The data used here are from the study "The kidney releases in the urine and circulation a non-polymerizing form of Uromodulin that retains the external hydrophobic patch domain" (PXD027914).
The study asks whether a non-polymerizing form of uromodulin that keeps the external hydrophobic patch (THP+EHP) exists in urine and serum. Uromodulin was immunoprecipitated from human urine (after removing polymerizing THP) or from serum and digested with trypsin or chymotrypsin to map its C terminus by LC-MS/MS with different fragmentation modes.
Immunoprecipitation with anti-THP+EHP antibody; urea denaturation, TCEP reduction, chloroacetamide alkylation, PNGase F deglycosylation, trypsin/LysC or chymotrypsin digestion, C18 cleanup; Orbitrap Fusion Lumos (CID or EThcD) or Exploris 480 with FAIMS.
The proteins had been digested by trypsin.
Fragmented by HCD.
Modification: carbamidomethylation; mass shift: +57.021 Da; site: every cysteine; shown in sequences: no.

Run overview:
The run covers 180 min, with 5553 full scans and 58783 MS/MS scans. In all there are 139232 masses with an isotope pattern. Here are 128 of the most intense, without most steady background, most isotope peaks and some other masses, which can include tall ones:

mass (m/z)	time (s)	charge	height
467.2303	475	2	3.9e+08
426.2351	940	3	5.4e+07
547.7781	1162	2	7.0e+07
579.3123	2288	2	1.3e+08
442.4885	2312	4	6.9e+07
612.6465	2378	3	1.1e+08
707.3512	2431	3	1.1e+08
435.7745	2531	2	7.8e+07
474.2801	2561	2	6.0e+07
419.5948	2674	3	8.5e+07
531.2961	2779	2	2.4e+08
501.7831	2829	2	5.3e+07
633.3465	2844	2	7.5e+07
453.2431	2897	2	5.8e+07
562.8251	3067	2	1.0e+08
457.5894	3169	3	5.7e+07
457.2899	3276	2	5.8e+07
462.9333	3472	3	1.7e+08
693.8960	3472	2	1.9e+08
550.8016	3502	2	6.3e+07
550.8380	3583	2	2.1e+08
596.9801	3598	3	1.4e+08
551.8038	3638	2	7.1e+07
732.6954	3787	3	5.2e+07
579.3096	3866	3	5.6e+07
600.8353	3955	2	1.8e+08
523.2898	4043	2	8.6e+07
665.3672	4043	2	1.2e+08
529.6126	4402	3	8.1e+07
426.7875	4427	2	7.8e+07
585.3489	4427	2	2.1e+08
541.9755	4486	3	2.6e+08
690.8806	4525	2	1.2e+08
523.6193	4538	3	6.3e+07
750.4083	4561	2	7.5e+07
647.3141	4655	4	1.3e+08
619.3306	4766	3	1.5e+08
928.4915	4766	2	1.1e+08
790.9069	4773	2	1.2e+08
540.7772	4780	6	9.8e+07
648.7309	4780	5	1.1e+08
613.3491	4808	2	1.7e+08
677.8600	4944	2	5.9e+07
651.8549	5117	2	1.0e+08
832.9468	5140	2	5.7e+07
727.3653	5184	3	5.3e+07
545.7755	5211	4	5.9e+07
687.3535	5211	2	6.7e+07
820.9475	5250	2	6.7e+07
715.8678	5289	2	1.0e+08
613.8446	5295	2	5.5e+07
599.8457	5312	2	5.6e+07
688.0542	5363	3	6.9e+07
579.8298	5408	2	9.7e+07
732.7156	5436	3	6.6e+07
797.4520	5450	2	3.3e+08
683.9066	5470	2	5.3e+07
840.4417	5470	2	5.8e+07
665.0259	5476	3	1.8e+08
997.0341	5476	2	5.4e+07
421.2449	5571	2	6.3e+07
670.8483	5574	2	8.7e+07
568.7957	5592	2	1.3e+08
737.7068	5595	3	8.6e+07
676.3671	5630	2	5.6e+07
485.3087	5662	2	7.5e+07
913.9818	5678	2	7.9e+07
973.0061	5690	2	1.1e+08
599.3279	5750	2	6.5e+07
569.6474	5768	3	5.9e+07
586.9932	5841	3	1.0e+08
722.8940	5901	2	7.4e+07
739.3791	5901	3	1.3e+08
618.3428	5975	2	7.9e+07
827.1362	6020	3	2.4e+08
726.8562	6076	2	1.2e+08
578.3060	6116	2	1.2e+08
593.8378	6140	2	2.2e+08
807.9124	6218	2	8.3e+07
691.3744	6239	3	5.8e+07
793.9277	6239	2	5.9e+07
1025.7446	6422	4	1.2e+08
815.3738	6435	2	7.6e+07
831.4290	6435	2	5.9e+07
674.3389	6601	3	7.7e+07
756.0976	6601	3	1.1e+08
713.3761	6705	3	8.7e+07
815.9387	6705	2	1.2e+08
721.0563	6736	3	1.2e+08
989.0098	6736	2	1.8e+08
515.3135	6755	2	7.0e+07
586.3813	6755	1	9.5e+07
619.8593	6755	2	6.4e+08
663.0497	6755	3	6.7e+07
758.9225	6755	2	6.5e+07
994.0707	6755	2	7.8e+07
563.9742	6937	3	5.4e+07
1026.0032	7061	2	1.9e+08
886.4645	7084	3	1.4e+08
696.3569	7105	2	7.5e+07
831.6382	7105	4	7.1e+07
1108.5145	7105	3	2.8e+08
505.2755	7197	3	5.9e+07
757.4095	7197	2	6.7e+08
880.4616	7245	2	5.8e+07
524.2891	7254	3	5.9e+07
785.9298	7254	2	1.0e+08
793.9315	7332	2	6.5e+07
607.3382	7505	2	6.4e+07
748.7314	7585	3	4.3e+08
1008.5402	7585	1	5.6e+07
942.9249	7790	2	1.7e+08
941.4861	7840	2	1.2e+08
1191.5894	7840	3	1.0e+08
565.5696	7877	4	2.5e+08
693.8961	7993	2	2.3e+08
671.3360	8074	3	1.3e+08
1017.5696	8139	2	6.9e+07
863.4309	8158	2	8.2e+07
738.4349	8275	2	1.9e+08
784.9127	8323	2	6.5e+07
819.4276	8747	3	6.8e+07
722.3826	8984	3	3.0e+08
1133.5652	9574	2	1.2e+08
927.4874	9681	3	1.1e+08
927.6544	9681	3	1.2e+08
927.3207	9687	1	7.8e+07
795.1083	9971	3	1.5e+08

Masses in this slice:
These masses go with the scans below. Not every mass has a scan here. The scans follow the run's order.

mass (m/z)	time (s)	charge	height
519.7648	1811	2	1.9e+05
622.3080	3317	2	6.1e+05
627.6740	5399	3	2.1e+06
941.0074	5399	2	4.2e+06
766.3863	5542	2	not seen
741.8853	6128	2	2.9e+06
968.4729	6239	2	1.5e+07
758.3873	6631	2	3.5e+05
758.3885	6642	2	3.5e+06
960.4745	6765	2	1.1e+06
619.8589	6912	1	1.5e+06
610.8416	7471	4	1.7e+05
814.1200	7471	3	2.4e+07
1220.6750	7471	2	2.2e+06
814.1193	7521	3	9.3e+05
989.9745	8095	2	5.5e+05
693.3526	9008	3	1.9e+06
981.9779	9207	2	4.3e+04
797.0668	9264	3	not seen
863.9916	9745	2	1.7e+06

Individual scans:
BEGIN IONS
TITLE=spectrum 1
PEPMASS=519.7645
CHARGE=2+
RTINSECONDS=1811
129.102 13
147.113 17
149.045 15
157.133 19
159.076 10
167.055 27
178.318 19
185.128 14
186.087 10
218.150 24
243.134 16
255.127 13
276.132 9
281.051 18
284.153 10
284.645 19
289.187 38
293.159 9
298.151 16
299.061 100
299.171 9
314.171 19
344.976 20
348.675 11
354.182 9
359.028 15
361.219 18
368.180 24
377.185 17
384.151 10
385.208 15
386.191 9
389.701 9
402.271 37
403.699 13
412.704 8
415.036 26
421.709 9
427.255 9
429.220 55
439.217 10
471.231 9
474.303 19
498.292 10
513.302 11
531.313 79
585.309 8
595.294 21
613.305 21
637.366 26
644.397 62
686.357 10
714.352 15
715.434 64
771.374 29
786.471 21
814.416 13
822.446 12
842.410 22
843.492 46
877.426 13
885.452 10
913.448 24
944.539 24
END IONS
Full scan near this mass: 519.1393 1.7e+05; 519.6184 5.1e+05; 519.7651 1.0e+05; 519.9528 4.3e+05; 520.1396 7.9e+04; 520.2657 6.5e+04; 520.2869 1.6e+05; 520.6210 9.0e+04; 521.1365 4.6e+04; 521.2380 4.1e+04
Identified fragments: {"361.219": "y3+", "474.303": "y4+", "637.366": "y5+", "822.446": "y7+", "384.151": "b4-H2O+"}
Suggested sequence: ESGQYLSVR (prob. 80%); or another sequence or form (prob. 20%)
Likely interfering peptide: TGRNPSTGAAIEIAAK, 3+, precursor 519.62. Ions: y1+ 147.113, b2+ 159.076, y2+ 218.150, y3+ 289.187, y4+ 402.271, b4+ 429.220, y5+ 531.313, b6+ 613.305, y6+ 644.397, b7+ 714.352, y7+ 715.434, b8+ 771.374, y8+ 786.471, b9+ 842.410, y9+ 843.492, b10+ 913.448, y10+ 944.539

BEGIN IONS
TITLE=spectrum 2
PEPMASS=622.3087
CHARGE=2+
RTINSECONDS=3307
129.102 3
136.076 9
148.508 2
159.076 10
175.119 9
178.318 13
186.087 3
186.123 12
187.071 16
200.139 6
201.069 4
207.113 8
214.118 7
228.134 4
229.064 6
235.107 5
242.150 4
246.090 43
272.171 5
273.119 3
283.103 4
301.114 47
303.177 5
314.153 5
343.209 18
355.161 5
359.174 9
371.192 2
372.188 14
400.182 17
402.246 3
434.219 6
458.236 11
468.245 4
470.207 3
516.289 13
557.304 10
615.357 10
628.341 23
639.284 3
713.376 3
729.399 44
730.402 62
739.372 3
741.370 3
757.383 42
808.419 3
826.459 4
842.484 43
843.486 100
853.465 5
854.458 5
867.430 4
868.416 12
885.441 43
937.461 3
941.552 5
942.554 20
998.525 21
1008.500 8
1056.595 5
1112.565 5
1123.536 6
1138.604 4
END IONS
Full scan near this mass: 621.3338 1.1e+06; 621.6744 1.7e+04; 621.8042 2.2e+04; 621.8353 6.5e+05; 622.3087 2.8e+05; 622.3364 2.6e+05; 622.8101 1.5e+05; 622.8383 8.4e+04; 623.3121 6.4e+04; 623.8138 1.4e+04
Identified fragments: {"175.119": "y1+", "272.171": "y2+", "343.209": "y3+", "458.236": "y4+", "557.304": "y5+", "628.341": "y6+", "757.383": "y7+", "885.441": "y8+", "998.525": "y9+", "1112.565": "y10+", "246.090": "b2+", "359.174": "b3+", "739.372": "y7-H2O+", "867.430": "y8-H2O+", "868.416": "y8-NH3+", "434.219": "y8-H2O++", "229.064": "b2-NH3+", "470.207": "b4-NH3+", "371.192": "int(IQE)"}
Suggested sequence: MNIQEAVDAPR (prob. 75%); or MNLQEAVDAPR (prob. 25%)
These differ only by I and L, which have the same mass.
Likely interfering peptide: DANVINVNVQR, 2+, precursor 621.33. Ions: b2+ 187.071, b3+ 301.114, y2+ 303.177, b4+ 400.182, y3+ 402.246, y4+ 516.289, y5+ 615.357, y6+ 729.399, y7+ 842.484, y8+ 941.552

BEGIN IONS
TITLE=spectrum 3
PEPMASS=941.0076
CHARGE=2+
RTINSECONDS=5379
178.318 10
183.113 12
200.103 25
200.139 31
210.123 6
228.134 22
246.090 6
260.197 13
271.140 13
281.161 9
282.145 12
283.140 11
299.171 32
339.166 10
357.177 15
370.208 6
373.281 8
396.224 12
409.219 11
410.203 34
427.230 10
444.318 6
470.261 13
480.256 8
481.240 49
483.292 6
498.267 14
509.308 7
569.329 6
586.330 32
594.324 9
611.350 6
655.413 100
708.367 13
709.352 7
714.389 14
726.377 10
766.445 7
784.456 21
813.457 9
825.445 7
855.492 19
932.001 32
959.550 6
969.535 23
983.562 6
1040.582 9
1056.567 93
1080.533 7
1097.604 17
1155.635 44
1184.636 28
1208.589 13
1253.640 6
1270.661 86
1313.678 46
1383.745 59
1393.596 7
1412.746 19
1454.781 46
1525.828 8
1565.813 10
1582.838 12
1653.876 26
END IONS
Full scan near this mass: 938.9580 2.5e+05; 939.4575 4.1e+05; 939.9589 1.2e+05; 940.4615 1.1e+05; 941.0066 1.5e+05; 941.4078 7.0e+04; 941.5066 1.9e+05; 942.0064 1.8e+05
Identified fragments: {"260.197": "y2+", "373.281": "y3+", "444.318": "y4+", "655.413": "y6+", "784.456": "y7+", "855.492": "y8+", "969.535": "y9+", "1056.567": "y10+", "1155.635": "y11+", "726.377": "b7+", "825.445": "b8+", "766.445": "y7-H2O+", "282.145": "b3-H2O+", "410.203": "b4-H2O+", "481.240": "b5-H2O+", "594.324": "b6-H2O+", "708.367": "b7-H2O+", "709.352": "b7-NH3+", "1080.533": "b11-NH3+", "1208.589": "b12-H2O+", "932.001": "precursor-H2O++", "200.103": "int(AQ)", "200.139": "int(LN-CO)", "228.134": "int(LN)", "271.140": "int(AQA)", "283.140": "int(PNA)", "299.171": "int(VAQ)", "370.208": "int(VAQA)", "396.224": "int(PNAI)", "427.230": "int(QALN)", "509.308": "int(PNAIL)"}
Suggested sequence: EVAQALNVSNAEPNAILK (prob. 98%)

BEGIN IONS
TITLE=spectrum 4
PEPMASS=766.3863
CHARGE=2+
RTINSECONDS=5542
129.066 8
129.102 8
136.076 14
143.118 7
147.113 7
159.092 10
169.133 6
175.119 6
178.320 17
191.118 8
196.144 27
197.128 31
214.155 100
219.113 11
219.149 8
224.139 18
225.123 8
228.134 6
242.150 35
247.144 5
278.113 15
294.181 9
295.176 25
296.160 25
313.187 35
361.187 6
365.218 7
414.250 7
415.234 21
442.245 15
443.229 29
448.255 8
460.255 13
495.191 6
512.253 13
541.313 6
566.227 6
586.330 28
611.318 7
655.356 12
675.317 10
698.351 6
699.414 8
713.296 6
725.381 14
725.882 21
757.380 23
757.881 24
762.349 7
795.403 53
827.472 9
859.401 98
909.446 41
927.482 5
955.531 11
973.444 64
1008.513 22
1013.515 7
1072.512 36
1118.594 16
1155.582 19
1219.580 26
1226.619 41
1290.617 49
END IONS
Identified fragments: {"147.113": "y1+", "294.181": "y2+", "365.218": "y3+", "512.253": "y4+", "675.317": "y5+", "762.349": "y6+", "859.401": "y7+", "973.444": "y8+", "1072.512": "y9+", "1219.580": "y10+", "1290.617": "y11+", "242.150": "b2+", "313.187": "b3+", "460.255": "b4+", "129.102": "y1-H2O+", "448.255": "y4-CH4SO+", "611.318": "y5-CH4SO+", "698.351": "y6-CH4SO+", "795.403": "y7-CH4SO+", "909.446": "y8-CH4SO+", "1008.513": "y9-CH4SO+", "1155.582": "y10-CH4SO+", "1226.619": "y11-CH4SO+", "224.139": "b2-H2O+", "225.123": "b2-NH3+", "295.176": "b3-H2O+", "296.160": "b3-NH3+", "442.245": "b4-H2O+", "443.229": "b4-NH3+", "541.313": "b5-H2O+", "655.356": "b6-H2O+", "214.155": "a2+", "757.380": "precursor-H2O++", "191.118": "int(AF-CO)", "219.113": "int(AF)", "219.149": "int(FV-CO)", "247.144": "int(FV)", "361.187": "int(FVN)", "495.191": "int(PSYM[+15.9949])", "566.227": "int(PSYM[+15.9949]A)", "713.296": "int(PSYM[+15.9949]AF)", "136.076": "Y immonium", "757.881": "precursor-H2O++ M+1"}
Suggested sequence: QIAFVNPSYM[+15.9949]AFK (prob. 75%); or QLAFVNPSYM[+15.9949]AFK (prob. 25%)
These differ only by I and L, which have the same mass.

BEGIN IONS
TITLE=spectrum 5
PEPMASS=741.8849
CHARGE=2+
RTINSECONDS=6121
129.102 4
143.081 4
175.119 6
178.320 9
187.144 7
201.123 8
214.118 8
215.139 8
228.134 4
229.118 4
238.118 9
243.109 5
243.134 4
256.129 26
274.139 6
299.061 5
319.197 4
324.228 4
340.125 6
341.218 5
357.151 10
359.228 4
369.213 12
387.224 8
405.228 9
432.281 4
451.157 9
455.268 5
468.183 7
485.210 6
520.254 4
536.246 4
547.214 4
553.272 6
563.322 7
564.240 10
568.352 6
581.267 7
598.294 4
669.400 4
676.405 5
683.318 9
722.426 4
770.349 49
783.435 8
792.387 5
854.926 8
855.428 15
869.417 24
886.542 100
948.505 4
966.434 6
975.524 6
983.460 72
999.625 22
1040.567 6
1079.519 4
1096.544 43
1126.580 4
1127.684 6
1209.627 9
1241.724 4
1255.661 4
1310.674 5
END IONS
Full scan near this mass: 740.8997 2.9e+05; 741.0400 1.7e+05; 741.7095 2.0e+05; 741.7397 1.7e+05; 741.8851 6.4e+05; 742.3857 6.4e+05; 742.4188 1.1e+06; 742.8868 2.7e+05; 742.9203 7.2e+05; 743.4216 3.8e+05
Identified fragments: {"175.119": "y1+", "405.228": "y3+", "520.254": "y4+", "683.318": "y5+", "770.349": "y6+", "869.417": "y7+", "983.460": "y8+", "1096.544": "y9+", "1209.627": "y10+", "1310.674": "y11+", "274.139": "b3+", "387.224": "b4+", "966.434": "y8-NH3+", "1079.519": "y9-NH3+", "256.129": "b3-H2O+", "369.213": "b4-H2O+", "359.228": "a4+", "187.144": "int(TL-CO)", "214.118": "int(NV)", "215.139": "int(TL)", "228.134": "int(LN)", "341.218": "int(LLN)"}
Suggested sequence: ATTLLNVSYDVMR (prob. 99%)

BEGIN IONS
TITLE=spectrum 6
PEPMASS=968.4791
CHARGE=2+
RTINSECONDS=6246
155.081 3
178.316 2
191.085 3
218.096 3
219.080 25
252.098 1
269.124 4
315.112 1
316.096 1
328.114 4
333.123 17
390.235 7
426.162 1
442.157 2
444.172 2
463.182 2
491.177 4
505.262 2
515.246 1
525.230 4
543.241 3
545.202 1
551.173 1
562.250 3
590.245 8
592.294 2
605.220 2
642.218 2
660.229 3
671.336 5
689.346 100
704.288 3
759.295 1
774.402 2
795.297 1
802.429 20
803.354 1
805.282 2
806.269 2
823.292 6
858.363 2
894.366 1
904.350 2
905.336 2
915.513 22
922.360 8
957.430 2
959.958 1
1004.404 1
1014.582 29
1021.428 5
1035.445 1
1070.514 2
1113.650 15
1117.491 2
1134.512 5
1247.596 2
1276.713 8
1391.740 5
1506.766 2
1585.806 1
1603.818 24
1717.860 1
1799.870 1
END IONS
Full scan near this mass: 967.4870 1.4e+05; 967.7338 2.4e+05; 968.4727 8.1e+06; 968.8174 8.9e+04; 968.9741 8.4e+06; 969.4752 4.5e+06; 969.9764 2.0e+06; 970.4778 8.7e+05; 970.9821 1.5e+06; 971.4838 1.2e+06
Identified fragments: {"390.235": "y4+", "505.262": "y5+", "592.294": "y6+", "689.346": "y7+", "802.429": "y8+", "915.513": "y9+", "1014.582": "y10+", "1113.650": "y11+", "1276.713": "y12+", "1391.740": "y13+", "1506.766": "y14+", "1603.818": "y15+", "1717.860": "y16+", "219.080": "b2+", "333.123": "b3+", "545.202": "b5+", "660.229": "b6+", "823.292": "b7+", "922.360": "b8+", "1021.428": "b9+", "1134.512": "b10+", "1247.596": "b11+", "671.336": "y7-H2O+", "1585.806": "y15-H2O+", "155.081": "b2-CH4SO+", "269.124": "b3-CH4SO+", "315.112": "b3-H2O+", "316.096": "b3-NH3+", "642.218": "b6-H2O+", "759.295": "b7-CH4SO+", "805.282": "b7-H2O+", "806.269": "b7-NH3+", "858.363": "b8-CH4SO+", "904.350": "b8-H2O+", "905.336": "b8-NH3+", "957.430": "b9-CH4SO+", "1004.404": "b9-NH3+", "1070.514": "b10-CH4SO+", "1117.491": "b10-NH3+", "191.085": "a2+", "795.297": "a7+", "894.366": "a8+", "959.958": "precursor-NH3++", "328.114": "int(PDD)", "442.157": "int(NPDD)", "444.172": "int(PSDGS)", "491.177": "int(PDDY)", "543.241": "int(PSDGSV)", "590.245": "int(PDDYV)"}
Suggested sequence: M[+15.9949]ANPDDYVVLIPSDGSVK (prob. 90%)

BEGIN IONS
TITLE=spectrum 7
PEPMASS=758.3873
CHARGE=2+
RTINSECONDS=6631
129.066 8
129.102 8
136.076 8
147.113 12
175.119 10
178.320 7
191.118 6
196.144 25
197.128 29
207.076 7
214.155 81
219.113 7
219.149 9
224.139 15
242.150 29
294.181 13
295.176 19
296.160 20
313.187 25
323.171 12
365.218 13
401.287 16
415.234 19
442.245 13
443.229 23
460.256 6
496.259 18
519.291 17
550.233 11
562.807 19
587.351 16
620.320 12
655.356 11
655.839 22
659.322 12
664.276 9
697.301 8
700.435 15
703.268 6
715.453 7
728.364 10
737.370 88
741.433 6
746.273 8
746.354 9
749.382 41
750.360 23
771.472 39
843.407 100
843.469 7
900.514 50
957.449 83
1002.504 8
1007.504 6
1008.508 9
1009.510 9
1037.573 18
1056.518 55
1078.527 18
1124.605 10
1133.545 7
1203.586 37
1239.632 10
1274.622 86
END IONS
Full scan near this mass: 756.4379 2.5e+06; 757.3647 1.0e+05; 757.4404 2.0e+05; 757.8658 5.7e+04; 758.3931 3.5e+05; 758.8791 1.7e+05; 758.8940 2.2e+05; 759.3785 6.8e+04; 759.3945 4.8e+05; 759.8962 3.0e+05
Identified fragments: {"147.113": "y1+", "294.181": "y2+", "365.218": "y3+", "496.259": "y4+", "659.322": "y5+", "746.354": "y6+", "843.407": "y7+", "957.449": "y8+", "1056.518": "y9+", "1203.586": "y10+", "1274.622": "y11+", "242.150": "b2+", "313.187": "b3+", "460.256": "b4+", "129.102": "y1-H2O+", "224.139": "b2-H2O+", "295.176": "b3-H2O+", "296.160": "b3-NH3+", "442.245": "b4-H2O+", "443.229": "b4-NH3+", "655.356": "b6-H2O+", "1002.504": "b9-H2O+", "1133.545": "b10-H2O+", "214.155": "a2+", "749.382": "precursor-H2O++", "191.118": "int(AF-CO)", "219.113": "int(AF)", "550.233": "int(PSYMA)", "697.301": "int(PSYMAF)", "136.076": "Y immonium"}
Suggested sequence: QIAFVNPSYMAFK (prob. 75%); or QLAFVNPSYMAFK (prob. 25%)
These differ only by I and L, which have the same mass.

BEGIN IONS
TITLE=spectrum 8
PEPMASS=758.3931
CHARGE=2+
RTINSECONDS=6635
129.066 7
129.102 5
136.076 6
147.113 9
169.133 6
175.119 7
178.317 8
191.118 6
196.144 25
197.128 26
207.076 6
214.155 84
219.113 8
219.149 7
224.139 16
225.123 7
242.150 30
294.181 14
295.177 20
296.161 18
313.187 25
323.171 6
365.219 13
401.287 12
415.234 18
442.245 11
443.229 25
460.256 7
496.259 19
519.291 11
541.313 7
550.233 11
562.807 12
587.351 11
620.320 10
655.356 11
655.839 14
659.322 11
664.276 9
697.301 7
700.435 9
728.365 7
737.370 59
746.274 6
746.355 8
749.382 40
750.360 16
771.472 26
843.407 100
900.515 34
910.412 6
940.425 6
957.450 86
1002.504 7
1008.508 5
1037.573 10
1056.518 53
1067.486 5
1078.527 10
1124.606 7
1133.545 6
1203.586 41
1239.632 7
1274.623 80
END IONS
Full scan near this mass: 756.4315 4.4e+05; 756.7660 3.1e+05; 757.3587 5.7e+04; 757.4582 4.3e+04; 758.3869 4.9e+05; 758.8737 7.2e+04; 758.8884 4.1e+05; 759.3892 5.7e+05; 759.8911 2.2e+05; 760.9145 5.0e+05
Identified fragments: {"147.113": "y1+", "294.181": "y2+", "365.219": "y3+", "496.259": "y4+", "659.322": "y5+", "746.355": "y6+", "843.407": "y7+", "957.450": "y8+", "1056.518": "y9+", "1203.586": "y10+", "1274.623": "y11+", "242.150": "b2+", "313.187": "b3+", "460.256": "b4+", "129.102": "y1-H2O+", "940.425": "y8-NH3+", "224.139": "b2-H2O+", "225.123": "b2-NH3+", "295.177": "b3-H2O+", "296.161": "b3-NH3+", "442.245": "b4-H2O+", "443.229": "b4-NH3+", "541.313": "b5-H2O+", "655.356": "b6-H2O+", "1002.504": "b9-H2O+", "1133.545": "b10-H2O+", "214.155": "a2+", "749.382": "precursor-H2O++", "191.118": "int(AF-CO)", "219.113": "int(AF)", "550.233": "int(PSYMA)", "697.301": "int(PSYMAF)", "136.076": "Y immonium"}
Suggested sequence: QIAFVNPSYMAFK (prob. 65%); or QLAFVNPSYMAFK (prob. 20%); or another sequence or form (prob. 15%)
These differ only by I and L, which have the same mass.

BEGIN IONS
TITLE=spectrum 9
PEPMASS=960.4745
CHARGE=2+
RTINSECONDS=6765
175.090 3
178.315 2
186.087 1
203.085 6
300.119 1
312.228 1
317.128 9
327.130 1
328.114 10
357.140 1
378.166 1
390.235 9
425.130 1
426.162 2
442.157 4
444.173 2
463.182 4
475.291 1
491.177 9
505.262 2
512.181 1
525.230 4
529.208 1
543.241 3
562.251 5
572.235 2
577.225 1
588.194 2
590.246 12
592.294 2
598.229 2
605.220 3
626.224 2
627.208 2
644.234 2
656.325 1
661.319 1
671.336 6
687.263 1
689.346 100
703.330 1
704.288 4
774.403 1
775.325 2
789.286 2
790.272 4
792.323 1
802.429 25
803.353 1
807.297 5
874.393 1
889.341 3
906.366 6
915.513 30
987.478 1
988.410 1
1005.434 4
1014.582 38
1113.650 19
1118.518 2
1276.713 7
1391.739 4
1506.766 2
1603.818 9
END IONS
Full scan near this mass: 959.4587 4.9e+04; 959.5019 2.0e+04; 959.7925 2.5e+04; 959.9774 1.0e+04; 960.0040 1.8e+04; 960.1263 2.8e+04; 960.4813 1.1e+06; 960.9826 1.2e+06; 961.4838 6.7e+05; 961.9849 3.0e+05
Relative to scan 6, this peptide measures about 16.01 Da lighter. Recurring here: scan 6's y8+, y9+, y10+, y11+, y12+, y13+, y14+ and y15+. Moved by the same mass: that scan's b6+ to 644.234, b7+ to 807.297, b8+ to 906.366, b9+ to 1005.434, b10+ to 1118.518.
Identified fragments: {"390.235": "y4+", "505.262": "y5+", "592.294": "y6+", "689.346": "y7+", "802.429": "y8+", "915.513": "y9+", "1014.582": "y10+", "1113.650": "y11+", "1276.713": "y12+", "1391.739": "y13+", "1506.766": "y14+", "1603.818": "y15+", "203.085": "b2+", "317.128": "b3+", "529.208": "b5+", "644.234": "b6+", "807.297": "b7+", "906.366": "b8+", "1005.434": "b9+", "1118.518": "b10+", "671.336": "y7-H2O+", "512.181": "b5-NH3+", "626.224": "b6-H2O+", "627.208": "b6-NH3+", "789.286": "b7-H2O+", "790.272": "b7-NH3+", "889.341": "b8-NH3+", "988.410": "b9-NH3+", "175.090": "a2+", "186.087": "int(AN)", "300.119": "int(PSD)", "312.228": "int(VVL)", "327.130": "int(NPD)", "328.114": "int(PDD)", "357.140": "int(PSDG)", "378.166": "int(DYV)", "442.157": "int(NPDD)", "444.173": "int(PSDGS)", "475.291": "int(YVVL)", "491.177": "int(PDDY)", "543.241": "int(PSDGSV)", "590.246": "int(PDDYV)"}
Suggested sequence: MANPDDYVVLIPSDGSVK (prob. 99%)

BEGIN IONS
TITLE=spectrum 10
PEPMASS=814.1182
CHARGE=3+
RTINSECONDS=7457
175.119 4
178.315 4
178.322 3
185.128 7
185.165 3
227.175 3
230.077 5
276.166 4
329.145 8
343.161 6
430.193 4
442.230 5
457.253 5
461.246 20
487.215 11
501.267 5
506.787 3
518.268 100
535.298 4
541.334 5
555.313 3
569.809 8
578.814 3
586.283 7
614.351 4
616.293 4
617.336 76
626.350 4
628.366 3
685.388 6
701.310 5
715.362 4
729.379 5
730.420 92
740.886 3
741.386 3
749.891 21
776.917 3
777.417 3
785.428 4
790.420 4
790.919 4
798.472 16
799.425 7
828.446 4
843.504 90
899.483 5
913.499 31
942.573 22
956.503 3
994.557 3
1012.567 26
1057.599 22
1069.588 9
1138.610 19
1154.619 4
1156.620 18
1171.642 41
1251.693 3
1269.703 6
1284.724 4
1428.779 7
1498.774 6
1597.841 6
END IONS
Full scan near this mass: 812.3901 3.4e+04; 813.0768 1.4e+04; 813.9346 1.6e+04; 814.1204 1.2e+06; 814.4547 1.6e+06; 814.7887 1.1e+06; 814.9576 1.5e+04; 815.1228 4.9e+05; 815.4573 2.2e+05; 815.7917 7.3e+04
Identified fragments: {"175.119": "y1+", "276.166": "y2+", "461.246": "y4+", "518.268": "y5+", "617.336": "y6+", "730.420": "y7+", "843.504": "y8+", "942.573": "y9+", "1057.599": "y10+", "1171.642": "y11+", "1284.724": "y12+", "1428.779": "y14+", "185.128": "b2+", "541.334": "b5+", "628.366": "b6+", "685.388": "b7+", "798.472": "b8+", "913.499": "b9+", "457.253": "b9++", "1012.567": "b10+", "506.787": "b10++", "1069.588": "b11+", "535.298": "b11++", "1156.620": "b12+", "578.814": "b12++", "1269.703": "b13+", "1498.774": "b15+", "749.891": "b15++", "1597.841": "b16+", "799.425": "b16++", "1154.619": "y11-NH3+", "994.557": "b10-H2O+", "1138.610": "b12-H2O+", "569.809": "b12-H2O++", "1251.693": "b13-H2O+", "626.350": "b13-H2O++", "740.886": "b15-H2O++", "790.420": "b16-H2O++", "790.919": "b16-NH3++", "227.175": "int(IL)", "230.077": "int(ND)", "329.145": "int(NDV)", "343.161": "int(IND)", "430.193": "int(SIND)", "442.230": "int(INDV)", "741.386": "b15-H2O++ M+1"}
Suggested sequence: IALKDSGIDVGSINDVILVGGQTR (prob. 99%)

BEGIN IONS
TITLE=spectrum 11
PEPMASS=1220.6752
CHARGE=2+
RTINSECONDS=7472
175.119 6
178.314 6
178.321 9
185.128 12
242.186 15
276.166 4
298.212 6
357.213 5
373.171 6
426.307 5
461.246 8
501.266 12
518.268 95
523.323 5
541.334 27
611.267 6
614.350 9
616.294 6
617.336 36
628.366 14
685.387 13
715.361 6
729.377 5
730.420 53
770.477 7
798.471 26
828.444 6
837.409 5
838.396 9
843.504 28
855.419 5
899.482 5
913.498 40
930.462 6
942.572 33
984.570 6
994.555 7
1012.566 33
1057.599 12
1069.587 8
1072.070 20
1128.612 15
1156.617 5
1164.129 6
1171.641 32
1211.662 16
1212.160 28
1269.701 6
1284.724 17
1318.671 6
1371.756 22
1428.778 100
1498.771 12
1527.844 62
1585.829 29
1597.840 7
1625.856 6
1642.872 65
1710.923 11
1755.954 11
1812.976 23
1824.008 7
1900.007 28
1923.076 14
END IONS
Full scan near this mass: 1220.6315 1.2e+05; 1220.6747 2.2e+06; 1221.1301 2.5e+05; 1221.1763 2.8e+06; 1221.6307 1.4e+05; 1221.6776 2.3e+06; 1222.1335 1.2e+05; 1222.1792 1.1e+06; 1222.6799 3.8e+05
Same neutral mass as scan 10, at another charge and at about the same time. The peaks in common include scan 10's y6+, y7+, y8+, y9+, y10+, y11+, y12+ and y14+.
Identified fragments: {"175.119": "y1+", "276.166": "y2+", "461.246": "y4+", "518.268": "y5+", "617.336": "y6+", "730.420": "y7+", "843.504": "y8+", "942.572": "y9+", "1057.599": "y10+", "1171.641": "y11+", "1284.724": "y12+", "1371.756": "y13+", "1428.778": "y14+", "1527.844": "y15+", "1642.872": "y16+", "1755.954": "y17+", "1812.976": "y18+", "1900.007": "y19+", "1072.070": "y21++", "1128.612": "y22++", "1164.129": "y23++", "185.128": "b2+", "298.212": "b3+", "426.307": "b4+", "541.334": "b5+", "628.366": "b6+", "685.387": "b7+", "798.471": "b8+", "913.498": "b9+", "1012.566": "b10+", "1069.587": "b11+", "1156.617": "b12+", "1269.701": "b13+", "1498.771": "b15+", "1597.840": "b16+", "1710.923": "b17+", "1824.008": "b18+", "1923.076": "b19+", "1625.856": "y16-NH3+", "523.323": "b5-H2O+", "994.555": "b10-H2O+", "770.477": "a8+", "984.570": "a10+", "1211.662": "precursor-H2O++", "1212.160": "precursor-NH3++", "242.186": "int(LK)", "357.213": "int(LKD)", "373.171": "int(DSGI)"}
Suggested sequence: IALKDSGIDVGSINDVILVGGQTR (prob. 99%)

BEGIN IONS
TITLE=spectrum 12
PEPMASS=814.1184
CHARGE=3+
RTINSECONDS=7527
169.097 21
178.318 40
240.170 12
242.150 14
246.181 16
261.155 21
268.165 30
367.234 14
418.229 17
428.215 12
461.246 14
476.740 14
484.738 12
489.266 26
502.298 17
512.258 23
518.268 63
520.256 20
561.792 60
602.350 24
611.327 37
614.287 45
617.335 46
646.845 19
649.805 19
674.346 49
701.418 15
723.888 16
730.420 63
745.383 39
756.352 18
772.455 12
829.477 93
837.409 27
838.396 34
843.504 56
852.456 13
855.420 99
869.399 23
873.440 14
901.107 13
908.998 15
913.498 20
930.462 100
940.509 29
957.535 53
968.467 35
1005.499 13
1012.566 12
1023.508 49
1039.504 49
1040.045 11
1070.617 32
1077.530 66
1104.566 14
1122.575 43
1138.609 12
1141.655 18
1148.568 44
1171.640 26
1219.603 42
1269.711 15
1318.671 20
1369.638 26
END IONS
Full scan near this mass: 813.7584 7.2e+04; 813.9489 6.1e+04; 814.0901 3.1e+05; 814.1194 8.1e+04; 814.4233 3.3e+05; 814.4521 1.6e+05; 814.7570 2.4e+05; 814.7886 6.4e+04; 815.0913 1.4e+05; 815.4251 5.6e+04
The same precursor as scan 10. The peaks in common include scan 10's b10+, b13+, y4+, y5+, y6+, y7+, y8+ and y11+.
Identified fragments: {"461.246": "y4+", "518.268": "y5+", "617.335": "y6+", "730.420": "y7+", "843.504": "y8+", "1171.640": "y11+", "913.498": "b9+", "1012.566": "b10+", "1269.711": "b13+", "1138.609": "b12-H2O+"}
Suggested sequence: IALKDSGIDVGSINDVILVGGQTR (prob. 90%)

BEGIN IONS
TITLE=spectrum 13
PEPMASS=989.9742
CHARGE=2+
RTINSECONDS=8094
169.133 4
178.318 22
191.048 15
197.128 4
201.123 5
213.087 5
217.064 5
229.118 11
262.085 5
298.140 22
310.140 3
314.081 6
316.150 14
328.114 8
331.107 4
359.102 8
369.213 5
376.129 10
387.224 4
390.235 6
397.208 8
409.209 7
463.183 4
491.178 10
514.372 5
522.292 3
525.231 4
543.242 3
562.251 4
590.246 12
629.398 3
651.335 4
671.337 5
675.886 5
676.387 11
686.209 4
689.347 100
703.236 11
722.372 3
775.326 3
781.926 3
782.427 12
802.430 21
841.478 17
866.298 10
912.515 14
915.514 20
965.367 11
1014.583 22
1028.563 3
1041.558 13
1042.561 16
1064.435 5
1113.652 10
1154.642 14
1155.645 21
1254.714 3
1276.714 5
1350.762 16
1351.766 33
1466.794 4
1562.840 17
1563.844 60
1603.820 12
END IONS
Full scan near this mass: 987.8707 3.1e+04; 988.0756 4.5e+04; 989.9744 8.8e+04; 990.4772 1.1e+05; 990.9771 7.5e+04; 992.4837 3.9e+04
Against scan 6, this peptide measures about 42.99 Da heavier. The peaks in common include scan 6's y4+, y7+, y8+, y9+, y10+, y11+, y12+ and y15+. Shifted by that mass: that scan's b6+ to 703.236, b7+ to 866.298, b8+ to 965.367, b9+ to 1064.435.
Identified fragments: {"390.235": "y4+", "689.347": "y7+", "802.430": "y8+", "915.514": "y9+", "1014.583": "y10+", "1113.652": "y11+", "1276.714": "y12+", "1603.820": "y15+", "191.048": "b1+", "262.085": "b2+", "376.129": "b3+", "703.236": "b6+", "866.298": "b7+", "965.367": "b8+", "1064.435": "b9+", "671.337": "y7-H2O+", "359.102": "b3-NH3+", "686.209": "b6-NH3+", "328.114": "int(PDD)", "491.178": "int(PDDY)", "543.242": "int(PSDGSV)", "590.246": "int(PDDYV)"}
Suggested sequence: [+43.0058]-M[+15.9949]ANPDDYVVLIPSDGSVK (prob. 90%)

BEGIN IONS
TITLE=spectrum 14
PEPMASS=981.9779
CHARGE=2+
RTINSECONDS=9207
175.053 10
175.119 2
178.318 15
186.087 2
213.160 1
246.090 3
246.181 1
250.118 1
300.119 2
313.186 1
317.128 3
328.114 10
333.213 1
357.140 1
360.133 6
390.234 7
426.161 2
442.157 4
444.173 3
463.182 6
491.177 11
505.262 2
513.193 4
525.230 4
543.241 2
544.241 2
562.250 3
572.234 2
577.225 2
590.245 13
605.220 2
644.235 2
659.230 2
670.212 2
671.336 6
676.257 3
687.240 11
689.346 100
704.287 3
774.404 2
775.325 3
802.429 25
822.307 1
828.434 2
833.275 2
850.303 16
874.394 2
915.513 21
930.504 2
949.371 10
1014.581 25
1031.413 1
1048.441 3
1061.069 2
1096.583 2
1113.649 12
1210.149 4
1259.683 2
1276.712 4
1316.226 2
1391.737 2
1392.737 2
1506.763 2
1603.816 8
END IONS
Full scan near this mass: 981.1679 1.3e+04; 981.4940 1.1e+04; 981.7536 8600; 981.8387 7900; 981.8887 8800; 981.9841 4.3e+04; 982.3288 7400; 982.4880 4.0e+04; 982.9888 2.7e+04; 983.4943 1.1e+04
Relative to scan 13, this peptide measures about 15.99 Da lighter. Shared peaks include scan 13's y4+, y7+, y8+, y9+, y10+, y11+, y12+ and y15+. Shifted by that mass: scan 13's b1+ to 175.053, b2+ to 246.090, b3+ to 360.133, b6+ to 687.240, b7+ to 850.303.
Identified fragments: {"246.181": "y2+", "333.213": "y3+", "390.234": "y4+", "505.262": "y5+", "689.346": "y7+", "802.429": "y8+", "915.513": "y9+", "1014.581": "y10+", "1113.649": "y11+", "1276.712": "y12+", "1391.737": "y13+", "1506.763": "y14+", "1603.816": "y15+", "175.053": "b1+", "246.090": "b2+", "360.133": "b3+", "687.240": "b6+", "850.303": "b7+", "949.371": "b8+", "1048.441": "b9+", "671.336": "y7-H2O+", "1259.683": "y12-NH3+", "670.212": "b6-NH3+", "833.275": "b7-NH3+", "1031.413": "b9-NH3+", "822.307": "a7+", "186.087": "int(AN)", "213.160": "int(VL)", "300.119": "int(PSD)", "328.114": "int(PDD)", "357.140": "int(PSDG)", "442.157": "int(NPDD)", "444.173": "int(PSDGS)", "491.177": "int(PDDY)", "543.241": "int(PSDGSV)", "590.245": "int(PDDYV)", "1392.737": "y13+ M+1"}
Suggested sequence: [+43.0058]-MANPDDYVVLIPSDGSVK (prob. 90%)

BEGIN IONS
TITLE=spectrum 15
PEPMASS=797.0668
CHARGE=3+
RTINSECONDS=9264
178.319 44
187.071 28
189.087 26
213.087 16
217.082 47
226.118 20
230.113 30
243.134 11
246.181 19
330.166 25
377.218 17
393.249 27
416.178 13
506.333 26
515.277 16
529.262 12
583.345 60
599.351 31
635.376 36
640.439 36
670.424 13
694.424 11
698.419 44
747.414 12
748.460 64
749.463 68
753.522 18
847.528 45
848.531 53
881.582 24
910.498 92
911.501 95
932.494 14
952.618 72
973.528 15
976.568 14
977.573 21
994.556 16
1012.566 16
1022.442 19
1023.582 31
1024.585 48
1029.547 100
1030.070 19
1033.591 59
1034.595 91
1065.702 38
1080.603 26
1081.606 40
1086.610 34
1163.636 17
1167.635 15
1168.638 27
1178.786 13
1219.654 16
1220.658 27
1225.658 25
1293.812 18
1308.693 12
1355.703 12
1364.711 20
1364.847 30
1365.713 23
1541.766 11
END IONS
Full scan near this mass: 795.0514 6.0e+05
Identified fragments: {"747.414": "y7+", "932.494": "y9+", "1029.547": "y10+", "515.277": "y10++", "1022.442": "b9+"}
Suggested sequence: FGLGCMLDQPQLPNATFGLGPR (prob. 60%); or another sequence or form (prob. 40%)
Likely interfering peptide: SELIRVPDIGSGEGEVIELFVK, 3+, precursor 796.10. Ions: b2+ 217.082, y2+ 246.181, b3+ 330.166, y3+ 393.249, y4+ 506.333, b5+ 599.351, y5+ 635.376, b6+ 698.419, y6+ 748.460, y7+ 847.528, b8+ 910.498, y8+ 976.568, b9+ 1023.582, y9+ 1033.591, b10+ 1080.603, b11+ 1167.635, y11+ 1219.654

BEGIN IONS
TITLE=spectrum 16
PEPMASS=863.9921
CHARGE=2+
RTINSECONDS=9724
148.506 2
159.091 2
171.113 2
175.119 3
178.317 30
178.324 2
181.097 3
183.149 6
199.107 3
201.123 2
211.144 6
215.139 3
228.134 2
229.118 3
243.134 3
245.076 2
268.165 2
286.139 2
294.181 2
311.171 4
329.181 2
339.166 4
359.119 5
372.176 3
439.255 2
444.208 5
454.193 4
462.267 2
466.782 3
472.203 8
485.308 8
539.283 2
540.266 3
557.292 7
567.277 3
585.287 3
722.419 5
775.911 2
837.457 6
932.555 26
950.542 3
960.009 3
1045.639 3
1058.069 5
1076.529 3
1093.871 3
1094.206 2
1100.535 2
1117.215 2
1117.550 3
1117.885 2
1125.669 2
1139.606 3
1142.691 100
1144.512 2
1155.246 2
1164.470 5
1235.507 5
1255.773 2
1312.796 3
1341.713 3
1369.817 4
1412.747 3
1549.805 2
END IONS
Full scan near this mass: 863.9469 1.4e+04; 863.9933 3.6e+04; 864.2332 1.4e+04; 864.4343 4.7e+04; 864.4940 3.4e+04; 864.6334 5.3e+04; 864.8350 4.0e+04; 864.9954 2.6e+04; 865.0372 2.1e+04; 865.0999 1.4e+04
Identified fragments: {"175.119": "y1+", "462.267": "y4+", "722.419": "y6+", "932.555": "y8+", "466.782": "y8++", "1045.639": "y9+", "1142.691": "y10+", "1255.773": "y11+", "1312.796": "y12+", "1369.817": "y13+", "229.118": "b2+", "472.203": "b5+", "585.287": "b6+", "1125.669": "y10-NH3+", "454.193": "b5-H2O+", "567.277": "b6-H2O+", "201.123": "a2+", "444.208": "a5+", "557.292": "a6+", "171.113": "int(GL)", "183.149": "int(LP-CO)", "211.144": "int(LP)", "228.134": "int(GGL)", "245.076": "int(DE)", "268.165": "int(GLP)", "359.119": "int(DEGG)"}
Suggested sequence: LDEGGLPLPIFISSIR (prob. 99%)
Likely interfering peptide: GDPTLEELLAGCYRPQSAEDPVGALQHAYDLLGASHPLQK, 5+, precursor 864.23. Ions: y4+ 485.308, y8+ 837.457, y9+ 950.542, y12+ 1341.713, y13+ 1412.747, y14+ 1549.805

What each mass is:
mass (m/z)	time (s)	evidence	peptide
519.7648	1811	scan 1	ESGQYLSVR (uncertain)
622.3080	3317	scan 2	MNIQEAVDAPR (I or L uncertain)
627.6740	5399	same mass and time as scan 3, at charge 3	EVAQALNVSNAEPNAILK
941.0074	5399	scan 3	EVAQALNVSNAEPNAILK
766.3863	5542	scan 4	QIAFVNPSYM[+15.9949]AFK (I or L uncertain)
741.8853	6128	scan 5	ATTLLNVSYDVMR
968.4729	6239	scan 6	M[+15.9949]ANPDDYVVLIPSDGSVK
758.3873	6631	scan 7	QIAFVNPSYMAFK (I or L uncertain)
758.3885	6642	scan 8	QIAFVNPSYMAFK (I or L uncertain)
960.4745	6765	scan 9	MANPDDYVVLIPSDGSVK
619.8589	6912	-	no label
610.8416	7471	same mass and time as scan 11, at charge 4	IALKDSGIDVGSINDVILVGGQTR
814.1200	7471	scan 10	IALKDSGIDVGSINDVILVGGQTR
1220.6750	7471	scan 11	IALKDSGIDVGSINDVILVGGQTR
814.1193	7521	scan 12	IALKDSGIDVGSINDVILVGGQTR
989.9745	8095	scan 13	[+43.0058]-M[+15.9949]ANPDDYVVLIPSDGSVK
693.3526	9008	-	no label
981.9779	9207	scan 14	[+43.0058]-MANPDDYVVLIPSDGSVK
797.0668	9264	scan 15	FGLGCMLDQPQLPNATFGLGPR (uncertain)
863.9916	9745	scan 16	LDEGGLPLPIFISSIR